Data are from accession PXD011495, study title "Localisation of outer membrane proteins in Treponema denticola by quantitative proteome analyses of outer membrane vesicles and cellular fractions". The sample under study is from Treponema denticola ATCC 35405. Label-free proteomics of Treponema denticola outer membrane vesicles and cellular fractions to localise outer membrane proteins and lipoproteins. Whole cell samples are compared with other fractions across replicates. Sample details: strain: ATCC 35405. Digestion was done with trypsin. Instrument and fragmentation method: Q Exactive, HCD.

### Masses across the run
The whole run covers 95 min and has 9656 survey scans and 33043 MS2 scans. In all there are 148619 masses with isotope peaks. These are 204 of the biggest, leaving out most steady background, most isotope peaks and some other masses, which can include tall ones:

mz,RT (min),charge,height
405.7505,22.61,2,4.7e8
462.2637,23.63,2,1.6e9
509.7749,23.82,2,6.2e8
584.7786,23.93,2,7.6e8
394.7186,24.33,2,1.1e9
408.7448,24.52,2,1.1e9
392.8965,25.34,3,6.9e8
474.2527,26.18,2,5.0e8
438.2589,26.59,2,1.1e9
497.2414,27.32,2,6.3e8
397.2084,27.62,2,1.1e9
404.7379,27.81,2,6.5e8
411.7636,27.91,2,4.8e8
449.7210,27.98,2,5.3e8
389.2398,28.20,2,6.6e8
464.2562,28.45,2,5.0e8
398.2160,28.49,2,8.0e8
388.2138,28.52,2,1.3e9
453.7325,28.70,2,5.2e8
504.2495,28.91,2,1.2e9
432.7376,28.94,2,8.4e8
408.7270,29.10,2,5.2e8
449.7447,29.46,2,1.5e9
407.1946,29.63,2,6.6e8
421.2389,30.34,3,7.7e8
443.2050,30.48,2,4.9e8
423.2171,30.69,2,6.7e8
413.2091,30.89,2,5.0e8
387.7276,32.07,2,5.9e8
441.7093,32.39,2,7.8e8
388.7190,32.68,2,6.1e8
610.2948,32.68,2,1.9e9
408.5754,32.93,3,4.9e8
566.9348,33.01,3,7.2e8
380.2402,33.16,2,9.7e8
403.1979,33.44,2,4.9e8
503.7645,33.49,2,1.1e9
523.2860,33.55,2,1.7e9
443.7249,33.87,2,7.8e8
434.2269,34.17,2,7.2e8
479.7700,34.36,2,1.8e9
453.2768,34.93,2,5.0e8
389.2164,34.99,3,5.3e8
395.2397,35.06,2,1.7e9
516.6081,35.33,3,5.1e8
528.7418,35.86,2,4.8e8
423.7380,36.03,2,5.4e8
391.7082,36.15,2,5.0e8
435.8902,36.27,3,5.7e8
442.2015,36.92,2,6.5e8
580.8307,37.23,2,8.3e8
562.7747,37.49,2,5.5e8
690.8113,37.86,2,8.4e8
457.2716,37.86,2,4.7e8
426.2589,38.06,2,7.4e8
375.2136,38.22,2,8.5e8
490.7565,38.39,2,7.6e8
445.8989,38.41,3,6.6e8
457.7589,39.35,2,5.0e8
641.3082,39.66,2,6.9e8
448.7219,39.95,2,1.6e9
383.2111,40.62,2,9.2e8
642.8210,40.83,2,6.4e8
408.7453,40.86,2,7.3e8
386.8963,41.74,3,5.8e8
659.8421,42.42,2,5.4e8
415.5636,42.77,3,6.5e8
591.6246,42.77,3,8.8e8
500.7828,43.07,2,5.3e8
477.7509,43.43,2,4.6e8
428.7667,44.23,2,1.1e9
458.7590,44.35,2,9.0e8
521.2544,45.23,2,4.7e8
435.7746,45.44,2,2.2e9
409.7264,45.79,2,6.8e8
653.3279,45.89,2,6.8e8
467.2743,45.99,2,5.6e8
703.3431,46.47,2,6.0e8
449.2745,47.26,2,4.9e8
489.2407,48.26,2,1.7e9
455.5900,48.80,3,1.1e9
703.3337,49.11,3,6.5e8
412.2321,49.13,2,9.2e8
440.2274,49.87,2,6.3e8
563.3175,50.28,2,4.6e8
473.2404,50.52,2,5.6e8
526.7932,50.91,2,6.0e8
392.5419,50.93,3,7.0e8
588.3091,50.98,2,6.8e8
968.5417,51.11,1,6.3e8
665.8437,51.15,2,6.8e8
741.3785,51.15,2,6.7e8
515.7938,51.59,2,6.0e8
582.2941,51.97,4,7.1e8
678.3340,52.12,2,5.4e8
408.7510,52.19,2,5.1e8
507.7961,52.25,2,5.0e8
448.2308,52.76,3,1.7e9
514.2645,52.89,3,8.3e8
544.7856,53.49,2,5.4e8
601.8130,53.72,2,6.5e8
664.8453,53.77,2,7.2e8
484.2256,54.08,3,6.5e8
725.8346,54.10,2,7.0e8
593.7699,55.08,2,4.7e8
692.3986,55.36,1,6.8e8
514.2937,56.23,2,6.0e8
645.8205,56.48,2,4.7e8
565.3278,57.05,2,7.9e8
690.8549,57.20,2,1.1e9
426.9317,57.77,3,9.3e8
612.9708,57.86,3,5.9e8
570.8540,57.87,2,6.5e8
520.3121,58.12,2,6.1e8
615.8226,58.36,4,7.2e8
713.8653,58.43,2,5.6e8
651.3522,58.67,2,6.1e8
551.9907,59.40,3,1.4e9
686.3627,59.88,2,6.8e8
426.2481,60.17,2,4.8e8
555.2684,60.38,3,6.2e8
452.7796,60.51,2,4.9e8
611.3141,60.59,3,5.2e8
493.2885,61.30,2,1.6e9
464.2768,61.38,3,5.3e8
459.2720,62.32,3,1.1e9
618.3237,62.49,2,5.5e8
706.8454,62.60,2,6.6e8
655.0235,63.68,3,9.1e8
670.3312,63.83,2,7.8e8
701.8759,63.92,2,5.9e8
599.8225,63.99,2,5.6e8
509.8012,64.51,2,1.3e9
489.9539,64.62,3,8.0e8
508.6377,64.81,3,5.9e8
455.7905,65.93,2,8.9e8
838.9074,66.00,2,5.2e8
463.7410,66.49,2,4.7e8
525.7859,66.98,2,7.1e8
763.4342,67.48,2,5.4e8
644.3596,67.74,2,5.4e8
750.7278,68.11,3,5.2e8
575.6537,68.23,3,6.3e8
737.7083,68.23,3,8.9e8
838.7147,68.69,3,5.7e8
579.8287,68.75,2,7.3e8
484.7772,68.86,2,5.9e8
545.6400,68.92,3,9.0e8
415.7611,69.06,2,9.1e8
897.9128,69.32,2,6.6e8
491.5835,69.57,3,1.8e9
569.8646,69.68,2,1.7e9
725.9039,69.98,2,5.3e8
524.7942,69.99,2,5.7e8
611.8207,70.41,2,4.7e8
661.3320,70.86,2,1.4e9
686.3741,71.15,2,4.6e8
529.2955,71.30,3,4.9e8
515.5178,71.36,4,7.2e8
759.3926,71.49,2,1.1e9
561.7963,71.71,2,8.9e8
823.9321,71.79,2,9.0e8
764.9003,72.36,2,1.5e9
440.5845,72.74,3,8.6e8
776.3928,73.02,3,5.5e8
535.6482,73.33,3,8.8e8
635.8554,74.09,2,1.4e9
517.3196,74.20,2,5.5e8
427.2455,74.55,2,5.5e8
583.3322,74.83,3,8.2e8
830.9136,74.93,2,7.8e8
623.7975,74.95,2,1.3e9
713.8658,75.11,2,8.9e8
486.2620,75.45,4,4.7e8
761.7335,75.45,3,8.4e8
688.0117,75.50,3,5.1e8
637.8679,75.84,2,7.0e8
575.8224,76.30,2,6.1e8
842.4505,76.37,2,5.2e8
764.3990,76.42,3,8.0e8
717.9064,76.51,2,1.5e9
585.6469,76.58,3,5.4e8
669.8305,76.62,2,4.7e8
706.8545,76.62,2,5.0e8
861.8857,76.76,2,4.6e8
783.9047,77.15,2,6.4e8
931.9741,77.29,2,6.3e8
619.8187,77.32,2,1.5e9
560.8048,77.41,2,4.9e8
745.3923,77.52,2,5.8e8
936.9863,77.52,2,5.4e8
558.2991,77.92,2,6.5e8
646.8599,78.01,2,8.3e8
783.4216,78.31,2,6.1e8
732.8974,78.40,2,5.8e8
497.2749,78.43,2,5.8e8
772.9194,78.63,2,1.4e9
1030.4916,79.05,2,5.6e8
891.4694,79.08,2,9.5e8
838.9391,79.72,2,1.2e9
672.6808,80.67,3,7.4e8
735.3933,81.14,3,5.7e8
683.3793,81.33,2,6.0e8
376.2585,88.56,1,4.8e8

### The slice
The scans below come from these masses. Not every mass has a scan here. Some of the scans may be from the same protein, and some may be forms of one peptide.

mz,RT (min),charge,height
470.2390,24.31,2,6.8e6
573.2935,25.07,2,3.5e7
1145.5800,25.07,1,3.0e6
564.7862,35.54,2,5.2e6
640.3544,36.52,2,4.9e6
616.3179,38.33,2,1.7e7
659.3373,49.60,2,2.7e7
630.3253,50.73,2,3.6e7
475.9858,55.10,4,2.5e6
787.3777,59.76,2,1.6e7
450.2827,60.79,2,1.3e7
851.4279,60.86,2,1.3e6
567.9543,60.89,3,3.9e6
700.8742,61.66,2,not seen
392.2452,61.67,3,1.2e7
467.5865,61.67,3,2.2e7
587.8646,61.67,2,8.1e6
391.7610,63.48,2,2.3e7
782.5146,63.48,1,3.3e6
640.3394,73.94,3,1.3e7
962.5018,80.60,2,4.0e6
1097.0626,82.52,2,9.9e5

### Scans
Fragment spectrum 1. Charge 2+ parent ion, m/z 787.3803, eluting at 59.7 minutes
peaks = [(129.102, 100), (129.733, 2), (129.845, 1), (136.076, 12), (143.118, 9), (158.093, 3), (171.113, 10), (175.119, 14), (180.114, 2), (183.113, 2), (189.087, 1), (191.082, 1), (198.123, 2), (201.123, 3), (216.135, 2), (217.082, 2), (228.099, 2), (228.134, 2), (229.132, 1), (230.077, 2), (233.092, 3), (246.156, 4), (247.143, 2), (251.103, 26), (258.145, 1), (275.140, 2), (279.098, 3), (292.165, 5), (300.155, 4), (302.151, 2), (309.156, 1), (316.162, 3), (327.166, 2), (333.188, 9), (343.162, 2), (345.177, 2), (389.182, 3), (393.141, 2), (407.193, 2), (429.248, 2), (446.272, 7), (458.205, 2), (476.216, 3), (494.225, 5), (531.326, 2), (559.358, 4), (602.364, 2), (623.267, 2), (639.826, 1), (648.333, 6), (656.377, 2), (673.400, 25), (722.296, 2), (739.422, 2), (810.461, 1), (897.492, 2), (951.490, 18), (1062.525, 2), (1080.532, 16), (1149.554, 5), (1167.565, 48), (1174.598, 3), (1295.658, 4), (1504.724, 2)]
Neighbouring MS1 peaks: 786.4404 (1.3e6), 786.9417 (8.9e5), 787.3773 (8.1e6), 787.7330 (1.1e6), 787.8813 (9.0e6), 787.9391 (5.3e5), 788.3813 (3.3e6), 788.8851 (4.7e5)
Interpreted peaks: 136.076 = imm(Y); 158.093 = y1-NH3; 175.119 = y1; 183.113 = int(LS-H2O); 189.087 = int(SE-CO); 198.123 = int(KS-H2O); 201.123 = int(LS); 216.135 = int(KS); 217.082 = int(SE); 228.134 = int(NL); 229.132 = y2-NH3; 230.077 = int(DN); 246.156 = y2; 251.103 = a2; 279.098 = b2; 292.165 = int(YK); 316.162 = y3-NH3; 327.166 = int(KSE-H2O); 333.188 = y3; 343.162 = int(DNL); 345.177 = int(KSE); 389.182 = b3-H2O; 393.141 = int(YDN); 407.193 = b3; 429.248 = y4-NH3; 446.272 = y4; 476.216 = b4-H2O; 494.225 = b4; 559.358 = y5; 623.267 = b5; 639.826 = y11-NH3++; 648.333 = y11++; 656.377 = y6-NH3; 673.400 = y6; 951.490 = y8; 1062.525 = y9-H2O; 1080.532 = y9; 1149.554 = y10-H2O; 1167.565 = y10; 1295.658 = y11
Matches:
1. DYKSEYDNLLSAR (confidence 0.99)

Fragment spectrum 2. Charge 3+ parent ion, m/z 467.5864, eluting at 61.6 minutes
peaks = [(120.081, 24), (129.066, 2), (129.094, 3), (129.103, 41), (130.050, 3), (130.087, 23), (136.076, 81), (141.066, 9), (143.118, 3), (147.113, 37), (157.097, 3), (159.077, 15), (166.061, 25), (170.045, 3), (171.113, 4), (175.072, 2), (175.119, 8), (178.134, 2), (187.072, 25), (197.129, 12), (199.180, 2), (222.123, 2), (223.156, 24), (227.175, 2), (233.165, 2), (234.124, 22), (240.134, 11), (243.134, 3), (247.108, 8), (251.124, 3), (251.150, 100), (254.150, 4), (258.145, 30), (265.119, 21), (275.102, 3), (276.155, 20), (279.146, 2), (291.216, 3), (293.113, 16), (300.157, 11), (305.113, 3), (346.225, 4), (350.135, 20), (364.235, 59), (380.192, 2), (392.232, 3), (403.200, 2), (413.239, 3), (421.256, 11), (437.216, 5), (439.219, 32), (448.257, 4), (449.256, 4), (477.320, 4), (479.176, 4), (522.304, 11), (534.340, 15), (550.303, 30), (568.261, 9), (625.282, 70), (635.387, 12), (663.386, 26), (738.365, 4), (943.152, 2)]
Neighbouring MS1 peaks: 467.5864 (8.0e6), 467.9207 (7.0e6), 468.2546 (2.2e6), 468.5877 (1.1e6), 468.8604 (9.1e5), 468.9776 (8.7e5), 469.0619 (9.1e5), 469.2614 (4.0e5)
Interpreted peaks: 129.103 = y1-H2O; 130.087 = y1-NH3; 136.076 = imm(Y); 143.118 = int(LG-CO); 147.113 = y1; 159.077 = int(GE-CO); 171.113 = int(LG); 187.072 = int(GE); 199.180 = int(IL-CO); 223.156 = a2; 227.175 = int(IL); 243.134 = int(EI); 251.150 = b2; 258.145 = y2-H2O; 265.119 = int(EY-CO); 275.102 = int(EY-H2O); 276.155 = y2; 293.113 = int(EY); 300.157 = int(LGE); 346.225 = b3-H2O; 350.135 = int(GEY); 364.235 = b3; 413.239 = int(ILGE); 421.256 = int(HILG); 439.219 = y3; 477.320 = b4; 479.176 = int(GEYE); 534.340 = b5; 568.261 = y4; 625.282 = y5; 635.387 = a6; 663.386 = b6; 738.365 = y6
Matches:
1. IHILGEIGEYEK (confidence 0.99)

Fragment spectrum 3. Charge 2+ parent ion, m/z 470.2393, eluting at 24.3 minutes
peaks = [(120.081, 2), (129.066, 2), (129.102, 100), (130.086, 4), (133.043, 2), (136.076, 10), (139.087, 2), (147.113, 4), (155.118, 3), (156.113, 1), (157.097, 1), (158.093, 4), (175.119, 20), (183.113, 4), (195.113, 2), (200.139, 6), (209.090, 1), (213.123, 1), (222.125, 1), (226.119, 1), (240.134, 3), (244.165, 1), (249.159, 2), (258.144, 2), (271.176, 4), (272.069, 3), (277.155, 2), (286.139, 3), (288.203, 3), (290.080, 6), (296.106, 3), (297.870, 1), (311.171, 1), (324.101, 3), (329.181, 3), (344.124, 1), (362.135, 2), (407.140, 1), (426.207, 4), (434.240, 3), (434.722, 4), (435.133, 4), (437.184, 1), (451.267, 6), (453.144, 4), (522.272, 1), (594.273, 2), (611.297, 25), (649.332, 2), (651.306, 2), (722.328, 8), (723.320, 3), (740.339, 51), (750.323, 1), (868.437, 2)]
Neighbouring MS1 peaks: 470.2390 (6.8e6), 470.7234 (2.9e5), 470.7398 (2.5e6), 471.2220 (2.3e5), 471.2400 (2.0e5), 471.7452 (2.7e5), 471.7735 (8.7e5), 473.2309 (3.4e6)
Interpreted peaks: 133.043 = imm(C(cam)); 136.076 = imm(Y); 158.093 = y1-NH3; 175.119 = y1; 183.113 = b2-NH3; 200.139 = b2; 240.134 = int(KE-H2O); 249.159 = int(YL-CO); 258.144 = int(KE); 271.176 = y2-NH3; 272.069 = int(EC[Carbamidomethyl]-H2O); 277.155 = int(YL); 288.203 = y2; 290.080 = int(EC[Carbamidomethyl]); 296.106 = int(C[Carbamidomethyl]Y-CO); 311.171 = b3-H2O; 324.101 = int(C[Carbamidomethyl]Y); 329.181 = b3; 426.207 = y6-NH3++; 434.240 = y3-NH3; 434.722 = y6++; 435.133 = int(EC[Carbamidomethyl]Y-H2O); 437.184 = int(C[Carbamidomethyl]YL); 451.267 = y3; 453.144 = int(EC[Carbamidomethyl]Y); 594.273 = y4-NH3; 611.297 = y4; 722.328 = y5-H2O; 723.320 = y5-NH3; 740.339 = y5; 868.437 = y6
Matches:
1. AKEC[Carbamidomethyl]YLR (confidence 0.99)

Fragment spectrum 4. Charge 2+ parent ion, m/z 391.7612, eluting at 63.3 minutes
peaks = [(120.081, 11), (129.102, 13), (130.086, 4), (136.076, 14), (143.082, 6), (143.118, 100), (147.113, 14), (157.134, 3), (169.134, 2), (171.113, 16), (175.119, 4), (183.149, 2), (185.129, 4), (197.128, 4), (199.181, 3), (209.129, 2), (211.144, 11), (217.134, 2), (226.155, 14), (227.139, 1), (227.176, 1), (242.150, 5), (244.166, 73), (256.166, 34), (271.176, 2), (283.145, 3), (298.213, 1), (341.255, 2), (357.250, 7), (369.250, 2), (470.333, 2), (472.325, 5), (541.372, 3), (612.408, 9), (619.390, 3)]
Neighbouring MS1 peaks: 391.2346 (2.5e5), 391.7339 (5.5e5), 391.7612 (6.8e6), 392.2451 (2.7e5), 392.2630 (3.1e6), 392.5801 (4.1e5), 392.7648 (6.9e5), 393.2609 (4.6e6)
Interpreted peaks: 129.102 = y1-H2O; 130.086 = y1-NH3; 143.082 = int(AA); 143.118 = a2; 147.113 = y1; 157.134 = int(IA-CO); 171.113 = b2; 183.149 = int(LP-CO); 185.129 = int(IA); 199.181 = int(LL-CO); 211.144 = int(LP); 226.155 = y2-H2O; 227.139 = y2-NH3; 227.176 = int(LL); 242.150 = b3; 244.166 = y2; 256.166 = int(IAA); 298.213 = int(ALL); 357.250 = y3; 369.250 = int(IAAL); 470.333 = y4; 541.372 = y5; 612.408 = y6
Matches:
1. GIAALLPK (confidence 0.99)

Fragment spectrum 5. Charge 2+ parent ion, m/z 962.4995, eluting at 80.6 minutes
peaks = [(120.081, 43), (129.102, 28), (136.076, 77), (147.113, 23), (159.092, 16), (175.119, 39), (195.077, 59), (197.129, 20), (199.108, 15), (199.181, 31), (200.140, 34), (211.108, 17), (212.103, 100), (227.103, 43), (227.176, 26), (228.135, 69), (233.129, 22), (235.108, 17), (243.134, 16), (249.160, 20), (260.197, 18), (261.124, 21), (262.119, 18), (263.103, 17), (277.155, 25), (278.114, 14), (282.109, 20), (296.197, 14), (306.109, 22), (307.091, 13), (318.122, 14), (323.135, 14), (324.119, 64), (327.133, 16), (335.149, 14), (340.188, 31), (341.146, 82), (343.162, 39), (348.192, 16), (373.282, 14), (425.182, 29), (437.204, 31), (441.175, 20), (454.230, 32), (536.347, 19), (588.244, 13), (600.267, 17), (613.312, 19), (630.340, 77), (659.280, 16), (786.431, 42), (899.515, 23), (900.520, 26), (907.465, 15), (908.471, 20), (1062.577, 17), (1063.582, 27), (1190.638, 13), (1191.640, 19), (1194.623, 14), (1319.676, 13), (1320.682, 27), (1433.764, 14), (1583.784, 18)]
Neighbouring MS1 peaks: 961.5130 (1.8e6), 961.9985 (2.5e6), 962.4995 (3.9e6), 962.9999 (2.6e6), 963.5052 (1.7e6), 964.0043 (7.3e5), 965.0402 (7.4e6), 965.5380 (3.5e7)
Interpreted peaks: 120.081 = imm(F); 129.102 = y1-H2O; 136.076 = imm(Y); 147.113 = y1; 195.077 = b2-NH3; 212.103 = b2; 260.197 = y2; 323.135 = b3-H2O; 324.119 = b3-NH3; 340.188 = int(PEL); 341.146 = b3; 348.192 = int(YIA); 373.282 = y3; 425.182 = int(YFN); 437.204 = b4-NH3; 441.175 = int(NYY); 454.230 = b4; 536.347 = y4; 588.244 = int(YFNY); 600.267 = b5-NH3; 1194.623 = y9
Matches:
1. NPELYIAYFNYYLLK (confidence 0.99)

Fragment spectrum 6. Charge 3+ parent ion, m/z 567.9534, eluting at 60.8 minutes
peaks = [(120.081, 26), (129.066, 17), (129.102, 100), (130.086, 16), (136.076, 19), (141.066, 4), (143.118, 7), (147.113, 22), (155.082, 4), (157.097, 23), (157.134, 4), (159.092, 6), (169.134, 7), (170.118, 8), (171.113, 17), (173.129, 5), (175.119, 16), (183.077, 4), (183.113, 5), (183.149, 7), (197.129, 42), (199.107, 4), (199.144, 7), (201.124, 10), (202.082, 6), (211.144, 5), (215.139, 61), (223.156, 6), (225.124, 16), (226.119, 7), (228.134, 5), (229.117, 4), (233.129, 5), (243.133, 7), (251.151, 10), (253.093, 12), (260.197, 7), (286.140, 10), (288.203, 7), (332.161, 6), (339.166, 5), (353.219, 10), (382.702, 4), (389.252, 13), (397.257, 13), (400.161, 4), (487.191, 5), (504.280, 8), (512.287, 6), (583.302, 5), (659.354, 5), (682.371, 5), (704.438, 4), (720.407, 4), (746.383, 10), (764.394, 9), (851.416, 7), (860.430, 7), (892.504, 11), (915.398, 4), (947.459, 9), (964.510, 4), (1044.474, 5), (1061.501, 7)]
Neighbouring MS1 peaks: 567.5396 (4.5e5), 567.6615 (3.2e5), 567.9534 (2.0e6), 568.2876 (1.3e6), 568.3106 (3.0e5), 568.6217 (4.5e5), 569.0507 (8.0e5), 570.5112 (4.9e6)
Interpreted peaks: 120.081 = imm(F); 129.102 = y1-H2O; 130.086 = y1-NH3; 147.113 = y1; 215.139 = a2; 225.124 = b2-H2O; 243.133 = b2; 260.197 = y2; 286.140 = int(GVE); 397.257 = y3; 400.161 = int(FDH); 487.191 = int(SFDH); 512.287 = y4; 659.354 = y5; 746.383 = y6; 860.430 = y7; 947.459 = y8; 1044.474 = y9-NH3; 1061.501 = y9
Matches:
1. EIGVELNSNSFDHIK (confidence 0.99)

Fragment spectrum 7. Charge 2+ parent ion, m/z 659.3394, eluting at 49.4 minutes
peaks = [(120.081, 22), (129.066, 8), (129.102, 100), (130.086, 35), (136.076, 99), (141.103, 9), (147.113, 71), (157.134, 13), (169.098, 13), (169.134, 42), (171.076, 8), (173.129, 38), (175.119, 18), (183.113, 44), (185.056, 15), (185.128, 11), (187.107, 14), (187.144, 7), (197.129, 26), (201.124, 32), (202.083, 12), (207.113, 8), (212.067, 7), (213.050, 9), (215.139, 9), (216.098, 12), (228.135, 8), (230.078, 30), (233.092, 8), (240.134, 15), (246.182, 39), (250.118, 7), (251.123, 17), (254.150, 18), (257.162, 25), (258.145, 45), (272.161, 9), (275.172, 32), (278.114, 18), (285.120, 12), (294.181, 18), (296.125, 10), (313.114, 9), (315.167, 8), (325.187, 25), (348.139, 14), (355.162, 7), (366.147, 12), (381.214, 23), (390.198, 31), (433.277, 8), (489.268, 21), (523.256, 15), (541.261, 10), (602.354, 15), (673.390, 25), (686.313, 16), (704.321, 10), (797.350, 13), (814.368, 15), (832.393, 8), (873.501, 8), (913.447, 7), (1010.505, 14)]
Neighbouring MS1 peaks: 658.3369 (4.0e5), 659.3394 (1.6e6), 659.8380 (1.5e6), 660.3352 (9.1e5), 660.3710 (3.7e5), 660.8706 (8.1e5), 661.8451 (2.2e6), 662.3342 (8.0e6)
Interpreted peaks: 129.102 = y1-H2O; 130.086 = y1-NH3; 147.113 = y1; 202.083 = a2; 212.067 = b2-H2O; 213.050 = b2-NH3; 230.078 = b2; 254.150 = int(SLA-H2O); 257.162 = y2-H2O; 258.145 = y2-NH3; 272.161 = int(SLA); 275.172 = y2; 313.114 = b3-H2O; 315.167 = int(NSL); 390.198 = y3; 489.268 = y4; 602.354 = y5; 673.390 = y6; 873.501 = y8
Matches:
1. DNTNSLALVDQK (confidence 0.99)

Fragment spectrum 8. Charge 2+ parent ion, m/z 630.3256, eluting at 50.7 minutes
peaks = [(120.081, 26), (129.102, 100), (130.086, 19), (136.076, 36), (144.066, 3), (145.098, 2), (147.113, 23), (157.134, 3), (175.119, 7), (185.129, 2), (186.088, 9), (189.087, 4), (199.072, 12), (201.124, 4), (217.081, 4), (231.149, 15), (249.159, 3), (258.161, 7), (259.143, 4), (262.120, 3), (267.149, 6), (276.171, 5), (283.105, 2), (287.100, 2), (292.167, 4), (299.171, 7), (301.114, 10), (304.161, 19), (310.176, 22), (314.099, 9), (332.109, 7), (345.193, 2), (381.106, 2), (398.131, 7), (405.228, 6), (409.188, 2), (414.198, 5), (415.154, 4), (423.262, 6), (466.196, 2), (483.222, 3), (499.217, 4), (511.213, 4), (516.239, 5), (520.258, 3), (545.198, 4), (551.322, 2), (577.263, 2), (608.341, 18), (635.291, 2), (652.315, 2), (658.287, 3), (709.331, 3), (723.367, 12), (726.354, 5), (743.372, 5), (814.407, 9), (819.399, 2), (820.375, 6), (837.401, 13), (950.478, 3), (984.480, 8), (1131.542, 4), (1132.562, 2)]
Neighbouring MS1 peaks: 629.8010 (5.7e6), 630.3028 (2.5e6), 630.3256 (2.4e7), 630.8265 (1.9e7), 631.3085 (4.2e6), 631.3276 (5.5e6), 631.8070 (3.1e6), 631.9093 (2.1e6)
Interpreted peaks: none made
Matches: unidentified

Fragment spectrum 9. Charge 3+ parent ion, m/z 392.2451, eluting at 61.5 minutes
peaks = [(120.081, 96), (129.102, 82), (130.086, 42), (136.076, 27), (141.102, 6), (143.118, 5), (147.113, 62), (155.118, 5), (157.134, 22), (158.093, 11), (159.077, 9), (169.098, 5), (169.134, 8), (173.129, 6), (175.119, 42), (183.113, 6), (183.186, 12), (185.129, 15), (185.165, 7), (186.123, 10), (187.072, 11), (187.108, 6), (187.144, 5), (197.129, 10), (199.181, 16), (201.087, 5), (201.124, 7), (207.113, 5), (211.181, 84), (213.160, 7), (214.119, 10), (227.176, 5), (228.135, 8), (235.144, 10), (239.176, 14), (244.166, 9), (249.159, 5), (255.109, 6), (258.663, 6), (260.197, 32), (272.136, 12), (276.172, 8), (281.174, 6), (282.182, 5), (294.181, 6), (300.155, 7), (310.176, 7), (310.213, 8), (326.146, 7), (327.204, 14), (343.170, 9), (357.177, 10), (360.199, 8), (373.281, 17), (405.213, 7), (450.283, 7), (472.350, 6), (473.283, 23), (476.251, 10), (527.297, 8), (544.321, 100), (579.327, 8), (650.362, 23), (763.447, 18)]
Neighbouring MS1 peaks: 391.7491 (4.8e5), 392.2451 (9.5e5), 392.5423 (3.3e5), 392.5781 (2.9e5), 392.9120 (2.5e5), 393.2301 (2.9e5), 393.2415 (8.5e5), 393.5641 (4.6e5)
Interpreted peaks: 120.081 = imm(F); 129.102 = y1-H2O; 130.086 = y1-NH3; 147.113 = y1; 187.144 = y3++; 260.197 = y2; 276.172 = b2; 327.204 = int(LNV); 373.281 = y3; 405.213 = b3; 450.283 = y8++; 472.350 = y4; 476.251 = b4
Matches:
1. FKEALNVLLK (confidence 0.99)

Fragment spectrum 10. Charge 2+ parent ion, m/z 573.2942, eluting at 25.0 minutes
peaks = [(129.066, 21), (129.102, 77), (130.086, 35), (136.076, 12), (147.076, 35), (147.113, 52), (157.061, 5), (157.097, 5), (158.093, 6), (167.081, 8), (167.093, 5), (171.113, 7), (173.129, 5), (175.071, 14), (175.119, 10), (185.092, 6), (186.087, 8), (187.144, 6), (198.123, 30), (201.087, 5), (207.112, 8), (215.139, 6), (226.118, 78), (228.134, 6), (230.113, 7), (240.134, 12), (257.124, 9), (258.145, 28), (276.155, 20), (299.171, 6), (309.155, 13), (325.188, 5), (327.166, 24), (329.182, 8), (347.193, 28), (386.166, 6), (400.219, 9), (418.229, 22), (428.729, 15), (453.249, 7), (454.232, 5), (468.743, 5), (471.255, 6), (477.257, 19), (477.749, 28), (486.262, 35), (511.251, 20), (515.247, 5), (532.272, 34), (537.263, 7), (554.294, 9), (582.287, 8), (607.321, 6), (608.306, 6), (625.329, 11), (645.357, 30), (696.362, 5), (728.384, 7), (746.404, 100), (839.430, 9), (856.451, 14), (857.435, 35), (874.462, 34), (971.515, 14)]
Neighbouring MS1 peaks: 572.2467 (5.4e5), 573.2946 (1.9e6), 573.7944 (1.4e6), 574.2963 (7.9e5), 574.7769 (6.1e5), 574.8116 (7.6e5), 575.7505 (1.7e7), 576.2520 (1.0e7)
Interpreted peaks: 129.102 = y1-H2O; 130.086 = y1-NH3; 147.076 = a2; 147.113 = y1; 157.061 = b2-H2O; 157.097 = int(SP-CO); 158.093 = int(NA-CO); 167.081 = int(SP-H2O); 175.071 = b2; 185.092 = int(SP); 186.087 = int(NA); 187.144 = int(TL-CO); 198.123 = int(PQ-CO); 201.087 = int(AE); 215.139 = int(TL); 226.118 = int(PQ); 228.134 = int(LN); 230.113 = int(QT); 257.124 = int(NAA); 258.145 = y2-H2O; 276.155 = y2; 299.171 = int(LNA); 309.155 = int(PQT-H2O); 327.166 = int(PQT); 329.182 = y3-H2O; 347.193 = y3; 386.166 = int(NAAE); 400.219 = y4-H2O; 418.229 = y4; 428.729 = y8-H2O++; 477.257 = y9-H2O++; 477.749 = y9-NH3++; 486.262 = y9++; 515.247 = y5-NH3; 532.272 = y5; 554.294 = int(PQTLN); 625.329 = int(PQTLNA); 645.357 = y6; 746.404 = y7; 856.451 = y8-H2O; 857.435 = y8-NH3; 874.462 = y8; 971.515 = y9
Matches:
1. SSPQTLNAAEK (confidence 0.99)

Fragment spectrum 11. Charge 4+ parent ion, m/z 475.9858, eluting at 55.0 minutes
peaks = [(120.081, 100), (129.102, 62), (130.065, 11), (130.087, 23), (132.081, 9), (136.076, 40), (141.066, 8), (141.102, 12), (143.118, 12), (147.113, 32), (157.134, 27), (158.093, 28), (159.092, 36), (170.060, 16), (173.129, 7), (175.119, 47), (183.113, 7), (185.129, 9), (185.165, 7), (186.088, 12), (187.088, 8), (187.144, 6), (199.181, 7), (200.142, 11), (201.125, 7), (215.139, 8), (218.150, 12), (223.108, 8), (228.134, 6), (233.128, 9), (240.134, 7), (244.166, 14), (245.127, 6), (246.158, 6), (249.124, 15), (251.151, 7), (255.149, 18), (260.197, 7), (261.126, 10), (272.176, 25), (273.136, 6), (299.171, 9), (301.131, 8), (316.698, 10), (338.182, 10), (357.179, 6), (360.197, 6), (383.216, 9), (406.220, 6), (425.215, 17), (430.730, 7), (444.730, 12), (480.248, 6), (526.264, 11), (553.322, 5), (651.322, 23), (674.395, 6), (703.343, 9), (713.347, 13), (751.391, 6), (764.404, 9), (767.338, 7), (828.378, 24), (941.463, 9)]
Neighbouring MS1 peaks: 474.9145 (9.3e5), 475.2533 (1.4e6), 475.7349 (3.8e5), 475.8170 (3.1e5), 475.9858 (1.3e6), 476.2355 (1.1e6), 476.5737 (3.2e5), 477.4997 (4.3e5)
Interpreted peaks: 136.076 = imm(Y); 158.093 = y1-NH3; 175.119 = y1; 273.136 = a2; 301.131 = b2; 338.182 = y2; 425.215 = y3; 444.730 = b7++; 480.248 = b8++; 526.264 = y4; 751.391 = b6
Matches:
1. HYSHILHALDDATSYR isolated at M+2 (confidence 0.99)

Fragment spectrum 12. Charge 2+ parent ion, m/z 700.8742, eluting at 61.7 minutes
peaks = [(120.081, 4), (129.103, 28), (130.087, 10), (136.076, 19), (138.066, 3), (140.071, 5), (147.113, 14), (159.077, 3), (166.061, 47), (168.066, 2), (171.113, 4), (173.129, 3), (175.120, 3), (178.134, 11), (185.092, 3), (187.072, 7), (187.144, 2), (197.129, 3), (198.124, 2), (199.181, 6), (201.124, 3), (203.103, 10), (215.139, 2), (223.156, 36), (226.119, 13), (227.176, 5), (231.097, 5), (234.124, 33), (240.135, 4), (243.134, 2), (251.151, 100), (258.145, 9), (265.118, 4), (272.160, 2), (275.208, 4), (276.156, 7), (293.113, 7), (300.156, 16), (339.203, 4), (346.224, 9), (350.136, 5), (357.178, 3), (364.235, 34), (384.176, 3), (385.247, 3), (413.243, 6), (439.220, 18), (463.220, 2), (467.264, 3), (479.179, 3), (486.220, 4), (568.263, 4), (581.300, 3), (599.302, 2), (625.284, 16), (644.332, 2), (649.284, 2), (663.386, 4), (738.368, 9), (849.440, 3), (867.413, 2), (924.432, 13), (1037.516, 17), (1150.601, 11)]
Same neutral mass as scan 2, in a different charge state and at about the same time. Shared peaks include scan 2's b3, b6, y1, y2, y3, y4, y5 and y6.
Interpreted peaks: 129.103 = y1-H2O; 130.087 = y1-NH3; 136.076 = imm(Y); 147.113 = y1; 159.077 = int(GE-CO); 171.113 = int(LG); 187.072 = int(GE); 199.181 = int(IL-CO); 215.139 = int(EI-CO); 223.156 = a2; 227.176 = int(IL); 243.134 = int(EI); 251.151 = b2; 258.145 = y2-H2O; 265.118 = int(EY-CO); 276.156 = y2; 293.113 = int(EY); 300.156 = int(LGE); 346.224 = b3-H2O; 350.136 = int(GEY); 357.178 = int(GEIG); 364.235 = b3; 413.243 = int(ILGE); 439.220 = y3; 463.220 = int(IGEY); 479.179 = int(GEYE); 568.263 = y4; 625.284 = y5; 644.332 = y11++; 663.386 = b6; 738.368 = y6; 867.413 = y7; 924.432 = y8; 1037.516 = y9; 1150.601 = y10
Matches:
1. IHILGEIGEYEK (confidence 0.99)

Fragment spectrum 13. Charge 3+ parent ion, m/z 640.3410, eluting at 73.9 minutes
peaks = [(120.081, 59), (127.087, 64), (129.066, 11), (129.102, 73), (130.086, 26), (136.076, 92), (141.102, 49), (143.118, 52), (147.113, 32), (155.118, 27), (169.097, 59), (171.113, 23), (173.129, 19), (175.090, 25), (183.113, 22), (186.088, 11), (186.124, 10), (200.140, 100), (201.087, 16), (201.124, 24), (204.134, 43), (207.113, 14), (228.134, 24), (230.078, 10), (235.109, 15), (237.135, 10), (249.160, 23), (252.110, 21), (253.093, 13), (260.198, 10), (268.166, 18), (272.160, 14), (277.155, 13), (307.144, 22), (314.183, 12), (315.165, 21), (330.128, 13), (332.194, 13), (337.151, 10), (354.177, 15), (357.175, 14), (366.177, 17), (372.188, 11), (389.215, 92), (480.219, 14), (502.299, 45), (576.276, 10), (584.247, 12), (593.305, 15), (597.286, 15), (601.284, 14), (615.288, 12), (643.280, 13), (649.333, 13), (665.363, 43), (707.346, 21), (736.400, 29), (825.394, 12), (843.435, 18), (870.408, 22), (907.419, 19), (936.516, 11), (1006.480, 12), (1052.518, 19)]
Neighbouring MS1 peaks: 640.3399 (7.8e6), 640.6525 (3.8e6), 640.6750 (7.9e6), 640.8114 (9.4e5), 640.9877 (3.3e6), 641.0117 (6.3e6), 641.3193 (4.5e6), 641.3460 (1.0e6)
Interpreted peaks: 129.102 = y1-H2O; 130.086 = y1-NH3; 136.076 = imm(Y); 143.118 = int(IG-CO); 147.113 = y1; 171.113 = int(IG); 173.129 = int(LS-CO); 183.113 = int(LS-H2O); 186.088 = int(GQ); 186.124 = y2-H2O; 200.140 = a2; 201.124 = int(LS); 204.134 = y2; 207.113 = int(AY-CO); 228.134 = b2; 235.109 = int(AY); 237.135 = int(VH); 249.160 = int(YL-CO); 252.110 = int(HN); 272.160 = int(SLA); 277.155 = int(YL); 314.183 = y3-H2O; 315.165 = y3-NH3; 332.194 = y3; 354.177 = b6++; 357.175 = b3; 366.177 = int(EVH); 372.188 = y4-NH3; 389.215 = y4; 480.219 = int(EVHN); 502.299 = y5; 576.276 = b5-NH3; 593.305 = b5; 665.363 = y6; 707.346 = b6; 736.400 = y7; 870.408 = b7; 936.516 = y9; 1052.518 = b9-H2O
Matches:
1. NIEVHNYLSLAYIGQGK (confidence 0.99)

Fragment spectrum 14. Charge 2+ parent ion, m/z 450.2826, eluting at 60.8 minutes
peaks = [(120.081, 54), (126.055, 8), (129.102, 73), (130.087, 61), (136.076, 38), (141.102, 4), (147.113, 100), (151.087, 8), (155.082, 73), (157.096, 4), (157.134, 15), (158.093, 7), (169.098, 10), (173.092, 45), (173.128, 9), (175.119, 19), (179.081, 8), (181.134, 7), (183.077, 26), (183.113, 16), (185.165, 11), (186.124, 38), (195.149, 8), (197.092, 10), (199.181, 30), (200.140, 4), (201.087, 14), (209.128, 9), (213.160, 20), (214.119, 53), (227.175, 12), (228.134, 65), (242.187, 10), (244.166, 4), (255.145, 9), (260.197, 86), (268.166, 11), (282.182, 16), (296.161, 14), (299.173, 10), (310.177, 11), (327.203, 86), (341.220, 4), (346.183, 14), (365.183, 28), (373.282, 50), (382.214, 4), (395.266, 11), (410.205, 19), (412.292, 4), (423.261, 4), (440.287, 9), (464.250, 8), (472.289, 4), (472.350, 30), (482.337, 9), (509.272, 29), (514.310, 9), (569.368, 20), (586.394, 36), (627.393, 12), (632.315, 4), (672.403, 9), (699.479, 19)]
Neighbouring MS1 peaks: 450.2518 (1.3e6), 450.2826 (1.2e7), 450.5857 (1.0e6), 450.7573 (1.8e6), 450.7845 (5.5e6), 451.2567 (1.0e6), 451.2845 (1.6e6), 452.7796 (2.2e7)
Relative to scan 9, this peptide measures about 275.16 Da lighter. The peaks in common include that scan's y1, y2, y3 and y4. Shifted by that mass: that scan's b4 to 201.087 (b2 here).
Interpreted peaks: 129.102 = y1-H2O; 130.087 = y1-NH3; 147.113 = y1; 173.092 = a2; 183.077 = b2-H2O; 201.087 = b2; 242.187 = y2-H2O; 260.197 = y2; 296.161 = b3-H2O; 299.173 = int(ALN); 327.203 = int(LNV); 373.282 = y3; 410.205 = b4-H2O; 440.287 = int(LNVL); 472.350 = y4; 509.272 = b5-H2O; 569.368 = y5-NH3; 586.394 = y5; 699.479 = y6
Matches:
1. EALNVLLK (confidence 0.99)

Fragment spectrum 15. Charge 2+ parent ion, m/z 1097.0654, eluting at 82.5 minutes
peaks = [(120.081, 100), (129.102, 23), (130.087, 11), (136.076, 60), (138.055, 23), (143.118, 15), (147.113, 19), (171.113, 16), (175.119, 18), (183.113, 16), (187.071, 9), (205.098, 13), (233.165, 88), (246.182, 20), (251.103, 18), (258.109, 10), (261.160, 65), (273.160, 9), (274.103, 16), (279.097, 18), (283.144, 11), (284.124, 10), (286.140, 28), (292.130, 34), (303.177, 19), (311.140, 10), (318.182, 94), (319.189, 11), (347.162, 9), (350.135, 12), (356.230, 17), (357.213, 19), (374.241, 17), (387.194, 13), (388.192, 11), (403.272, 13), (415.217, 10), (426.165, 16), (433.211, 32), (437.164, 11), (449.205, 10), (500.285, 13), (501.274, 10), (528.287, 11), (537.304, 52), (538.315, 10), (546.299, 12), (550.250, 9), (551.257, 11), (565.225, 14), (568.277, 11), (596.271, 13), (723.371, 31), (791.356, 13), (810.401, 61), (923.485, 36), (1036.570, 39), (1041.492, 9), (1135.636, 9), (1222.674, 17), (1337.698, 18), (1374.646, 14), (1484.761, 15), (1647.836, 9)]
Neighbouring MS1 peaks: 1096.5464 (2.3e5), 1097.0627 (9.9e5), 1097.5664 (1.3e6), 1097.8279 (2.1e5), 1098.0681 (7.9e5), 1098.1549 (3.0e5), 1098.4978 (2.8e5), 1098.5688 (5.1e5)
Interpreted peaks: 120.081 = imm(F); 129.102 = y1-H2O; 130.087 = y1-NH3; 136.076 = imm(Y); 143.118 = int(GL-CO); 147.113 = y1; 171.113 = int(GL); 187.071 = int(GE); 205.098 = int(FG); 233.165 = a2; 246.182 = y2; 251.103 = int(DY-CO); 261.160 = b2; 274.103 = int(SGE); 279.097 = int(DY); 283.144 = int(YF-CO); 286.140 = int(GLD); 292.130 = int(YQ); 311.140 = int(YF); 318.182 = b3; 350.135 = int(FDS); 356.230 = y3-H2O; 357.213 = y3-NH3; 374.241 = y3; 415.217 = int(DSVL); 426.165 = int(DYF); 433.211 = int(FGLD); 449.205 = int(GLDY); 528.287 = b5-H2O; 537.304 = y4; 546.299 = b5; 723.371 = y6; 810.401 = y7; 923.485 = y8; 1036.570 = y9; 1135.636 = y10; 1222.674 = y11; 1337.698 = y12; 1484.761 = y13; 1647.836 = y14
Matches:
1. LFGLDYFDSVLLSGEYQVK (confidence 0.99)

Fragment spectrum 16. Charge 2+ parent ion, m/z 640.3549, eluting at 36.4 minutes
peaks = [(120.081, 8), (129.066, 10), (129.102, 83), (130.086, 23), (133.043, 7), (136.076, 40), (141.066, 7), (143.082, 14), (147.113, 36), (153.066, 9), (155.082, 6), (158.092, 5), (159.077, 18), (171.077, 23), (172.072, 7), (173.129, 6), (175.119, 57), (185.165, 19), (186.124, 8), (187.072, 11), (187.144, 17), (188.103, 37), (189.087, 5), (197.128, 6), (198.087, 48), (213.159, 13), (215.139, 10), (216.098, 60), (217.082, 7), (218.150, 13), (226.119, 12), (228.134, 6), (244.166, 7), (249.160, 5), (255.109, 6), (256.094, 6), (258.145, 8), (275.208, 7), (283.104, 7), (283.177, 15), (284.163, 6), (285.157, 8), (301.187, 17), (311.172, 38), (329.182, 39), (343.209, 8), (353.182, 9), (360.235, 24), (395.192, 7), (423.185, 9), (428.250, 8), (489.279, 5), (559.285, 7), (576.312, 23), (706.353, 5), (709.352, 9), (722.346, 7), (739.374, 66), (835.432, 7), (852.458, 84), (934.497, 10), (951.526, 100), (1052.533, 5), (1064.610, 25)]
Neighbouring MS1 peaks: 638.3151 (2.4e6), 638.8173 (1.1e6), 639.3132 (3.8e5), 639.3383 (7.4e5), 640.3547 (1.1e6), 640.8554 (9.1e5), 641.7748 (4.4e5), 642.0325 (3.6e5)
Interpreted peaks: 136.076 = imm(Y); 158.092 = y1-NH3; 159.077 = int(EG-CO); 175.119 = y1; 185.165 = int(IV-CO); 186.124 = int(GK); 187.072 = int(EG); 187.144 = int(TI-CO); 188.103 = a2; 189.087 = int(SE-CO); 197.128 = int(TI-H2O); 198.087 = b2-H2O; 213.159 = int(IV); 215.139 = int(TI); 216.098 = b2; 217.082 = int(SE); 301.187 = a3; 311.172 = b3-H2O; 329.182 = b3; 343.209 = y3-NH3; 360.235 = y3; 428.250 = b4; 489.279 = y4; 559.285 = y5-NH3; 576.312 = y5; 722.346 = y6-NH3; 739.374 = y6; 835.432 = y7-NH3; 852.458 = y7; 934.497 = y8-NH3; 951.526 = y8; 1064.610 = y9
Matches:
1. NTIVIYSEGKR (confidence 0.99)

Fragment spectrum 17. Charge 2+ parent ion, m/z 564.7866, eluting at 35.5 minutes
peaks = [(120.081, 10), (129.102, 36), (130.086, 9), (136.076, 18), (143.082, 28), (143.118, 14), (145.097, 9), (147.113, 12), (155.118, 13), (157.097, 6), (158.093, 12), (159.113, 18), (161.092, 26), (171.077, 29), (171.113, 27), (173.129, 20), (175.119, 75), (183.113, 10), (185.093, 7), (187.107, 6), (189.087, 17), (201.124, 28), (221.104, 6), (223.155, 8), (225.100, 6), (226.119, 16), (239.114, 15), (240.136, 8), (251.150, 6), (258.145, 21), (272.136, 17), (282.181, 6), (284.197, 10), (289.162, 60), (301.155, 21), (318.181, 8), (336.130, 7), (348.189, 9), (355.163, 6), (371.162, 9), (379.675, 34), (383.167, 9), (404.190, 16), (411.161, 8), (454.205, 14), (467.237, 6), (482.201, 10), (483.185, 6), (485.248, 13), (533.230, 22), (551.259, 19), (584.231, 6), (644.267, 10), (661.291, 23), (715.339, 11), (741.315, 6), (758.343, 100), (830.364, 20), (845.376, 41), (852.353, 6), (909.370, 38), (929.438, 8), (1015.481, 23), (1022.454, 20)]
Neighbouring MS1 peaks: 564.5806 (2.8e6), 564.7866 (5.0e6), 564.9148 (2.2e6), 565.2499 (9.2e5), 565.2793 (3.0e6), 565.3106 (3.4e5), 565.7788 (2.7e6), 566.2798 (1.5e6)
Interpreted peaks: 143.118 = a2; 158.093 = y1-NH3; 171.113 = b2; 175.119 = y1; 240.136 = int(GLS-H2O); 258.145 = int(GLS); 272.136 = y2-H2O; 284.197 = b3; 355.163 = int(PQE); 371.162 = y6-NH3++; 379.675 = y6++; 404.190 = y3; 533.230 = y4; 584.231 = int(PQEND); 644.267 = y5-NH3; 661.291 = y5; 741.315 = y6-NH3; 758.343 = y6; 845.376 = y7; 1015.481 = y9
Matches:
1. LGLSPQENDR (confidence 0.98)

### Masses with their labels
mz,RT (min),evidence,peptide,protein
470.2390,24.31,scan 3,AKEC[Carbamidomethyl]YLR,TPR domain protein (Q73NQ0)
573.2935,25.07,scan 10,SSPQTLNAAEK,TPR domain protein (Q73NQ0)
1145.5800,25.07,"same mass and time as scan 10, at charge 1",SSPQTLNAAEK,TPR domain protein (Q73NQ0)
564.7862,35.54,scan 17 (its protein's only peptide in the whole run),LGLSPQENDR,Uncharacterized protein (Q73MW7) (rests on one peptide)
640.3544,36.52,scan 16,NTIVIYSEGKR,CDP-glycerol:poly(Glycerophosphate) glycerophosphotransferase (Q73MS2)
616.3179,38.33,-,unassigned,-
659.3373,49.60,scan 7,DNTNSLALVDQK,TPR domain protein (Q73NQ0)
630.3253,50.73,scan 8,unassigned,-
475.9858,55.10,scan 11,HYSHILHALDDATSYR isolated at M+2,CDP-glycerol:poly(Glycerophosphate) glycerophosphotransferase (Q73MS2)
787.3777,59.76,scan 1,DYKSEYDNLLSAR,TPR domain protein (Q73NQ0)
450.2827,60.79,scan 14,EALNVLLK,TPR domain protein (Q73NQ0)
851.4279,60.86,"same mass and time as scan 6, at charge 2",EIGVELNSNSFDHIK,CDP-glycerol:poly(Glycerophosphate) glycerophosphotransferase (Q73MS2)
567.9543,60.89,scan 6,EIGVELNSNSFDHIK,CDP-glycerol:poly(Glycerophosphate) glycerophosphotransferase (Q73MS2)
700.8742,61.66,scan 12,IHILGEIGEYEK,TPR domain protein (Q73NQ0)
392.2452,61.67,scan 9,FKEALNVLLK,TPR domain protein (Q73NQ0)
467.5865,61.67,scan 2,IHILGEIGEYEK,TPR domain protein (Q73NQ0)
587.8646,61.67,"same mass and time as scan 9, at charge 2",FKEALNVLLK,TPR domain protein (Q73NQ0)
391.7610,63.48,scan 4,GIAALLPK,TPR domain protein (Q73NQ0)
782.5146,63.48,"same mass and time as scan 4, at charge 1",GIAALLPK,TPR domain protein (Q73NQ0)
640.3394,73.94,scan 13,NIEVHNYLSLAYIGQGK,TPR domain protein (Q73NQ0)
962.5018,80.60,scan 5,NPELYIAYFNYYLLK,TPR domain protein (Q73NQ0)
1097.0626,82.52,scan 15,LFGLDYFDSVLLSGEYQVK,CDP-glycerol:poly(Glycerophosphate) glycerophosphotransferase (Q73MS2)

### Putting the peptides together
- Scans 1, 2, 3, 4, 5, 7, 9, 10, 12, 13 and 14: 10 peptides of TPR domain protein (TDE_1102, Q73NQ0). These scans cover residues 20-32, 36-43, 51-65, 79-90, 134-145, 196-206, 218-244 and 272-278 of its 303 residues.
- Scans 6, 11, 15 and 16: 4 peptides of CDP-glycerol:poly(Glycerophosphate) glycerophosphotransferase (TDE_1435, Q73MS2). These scans cover residues 35-45, 126-160 and 328-342 of its 386 residues.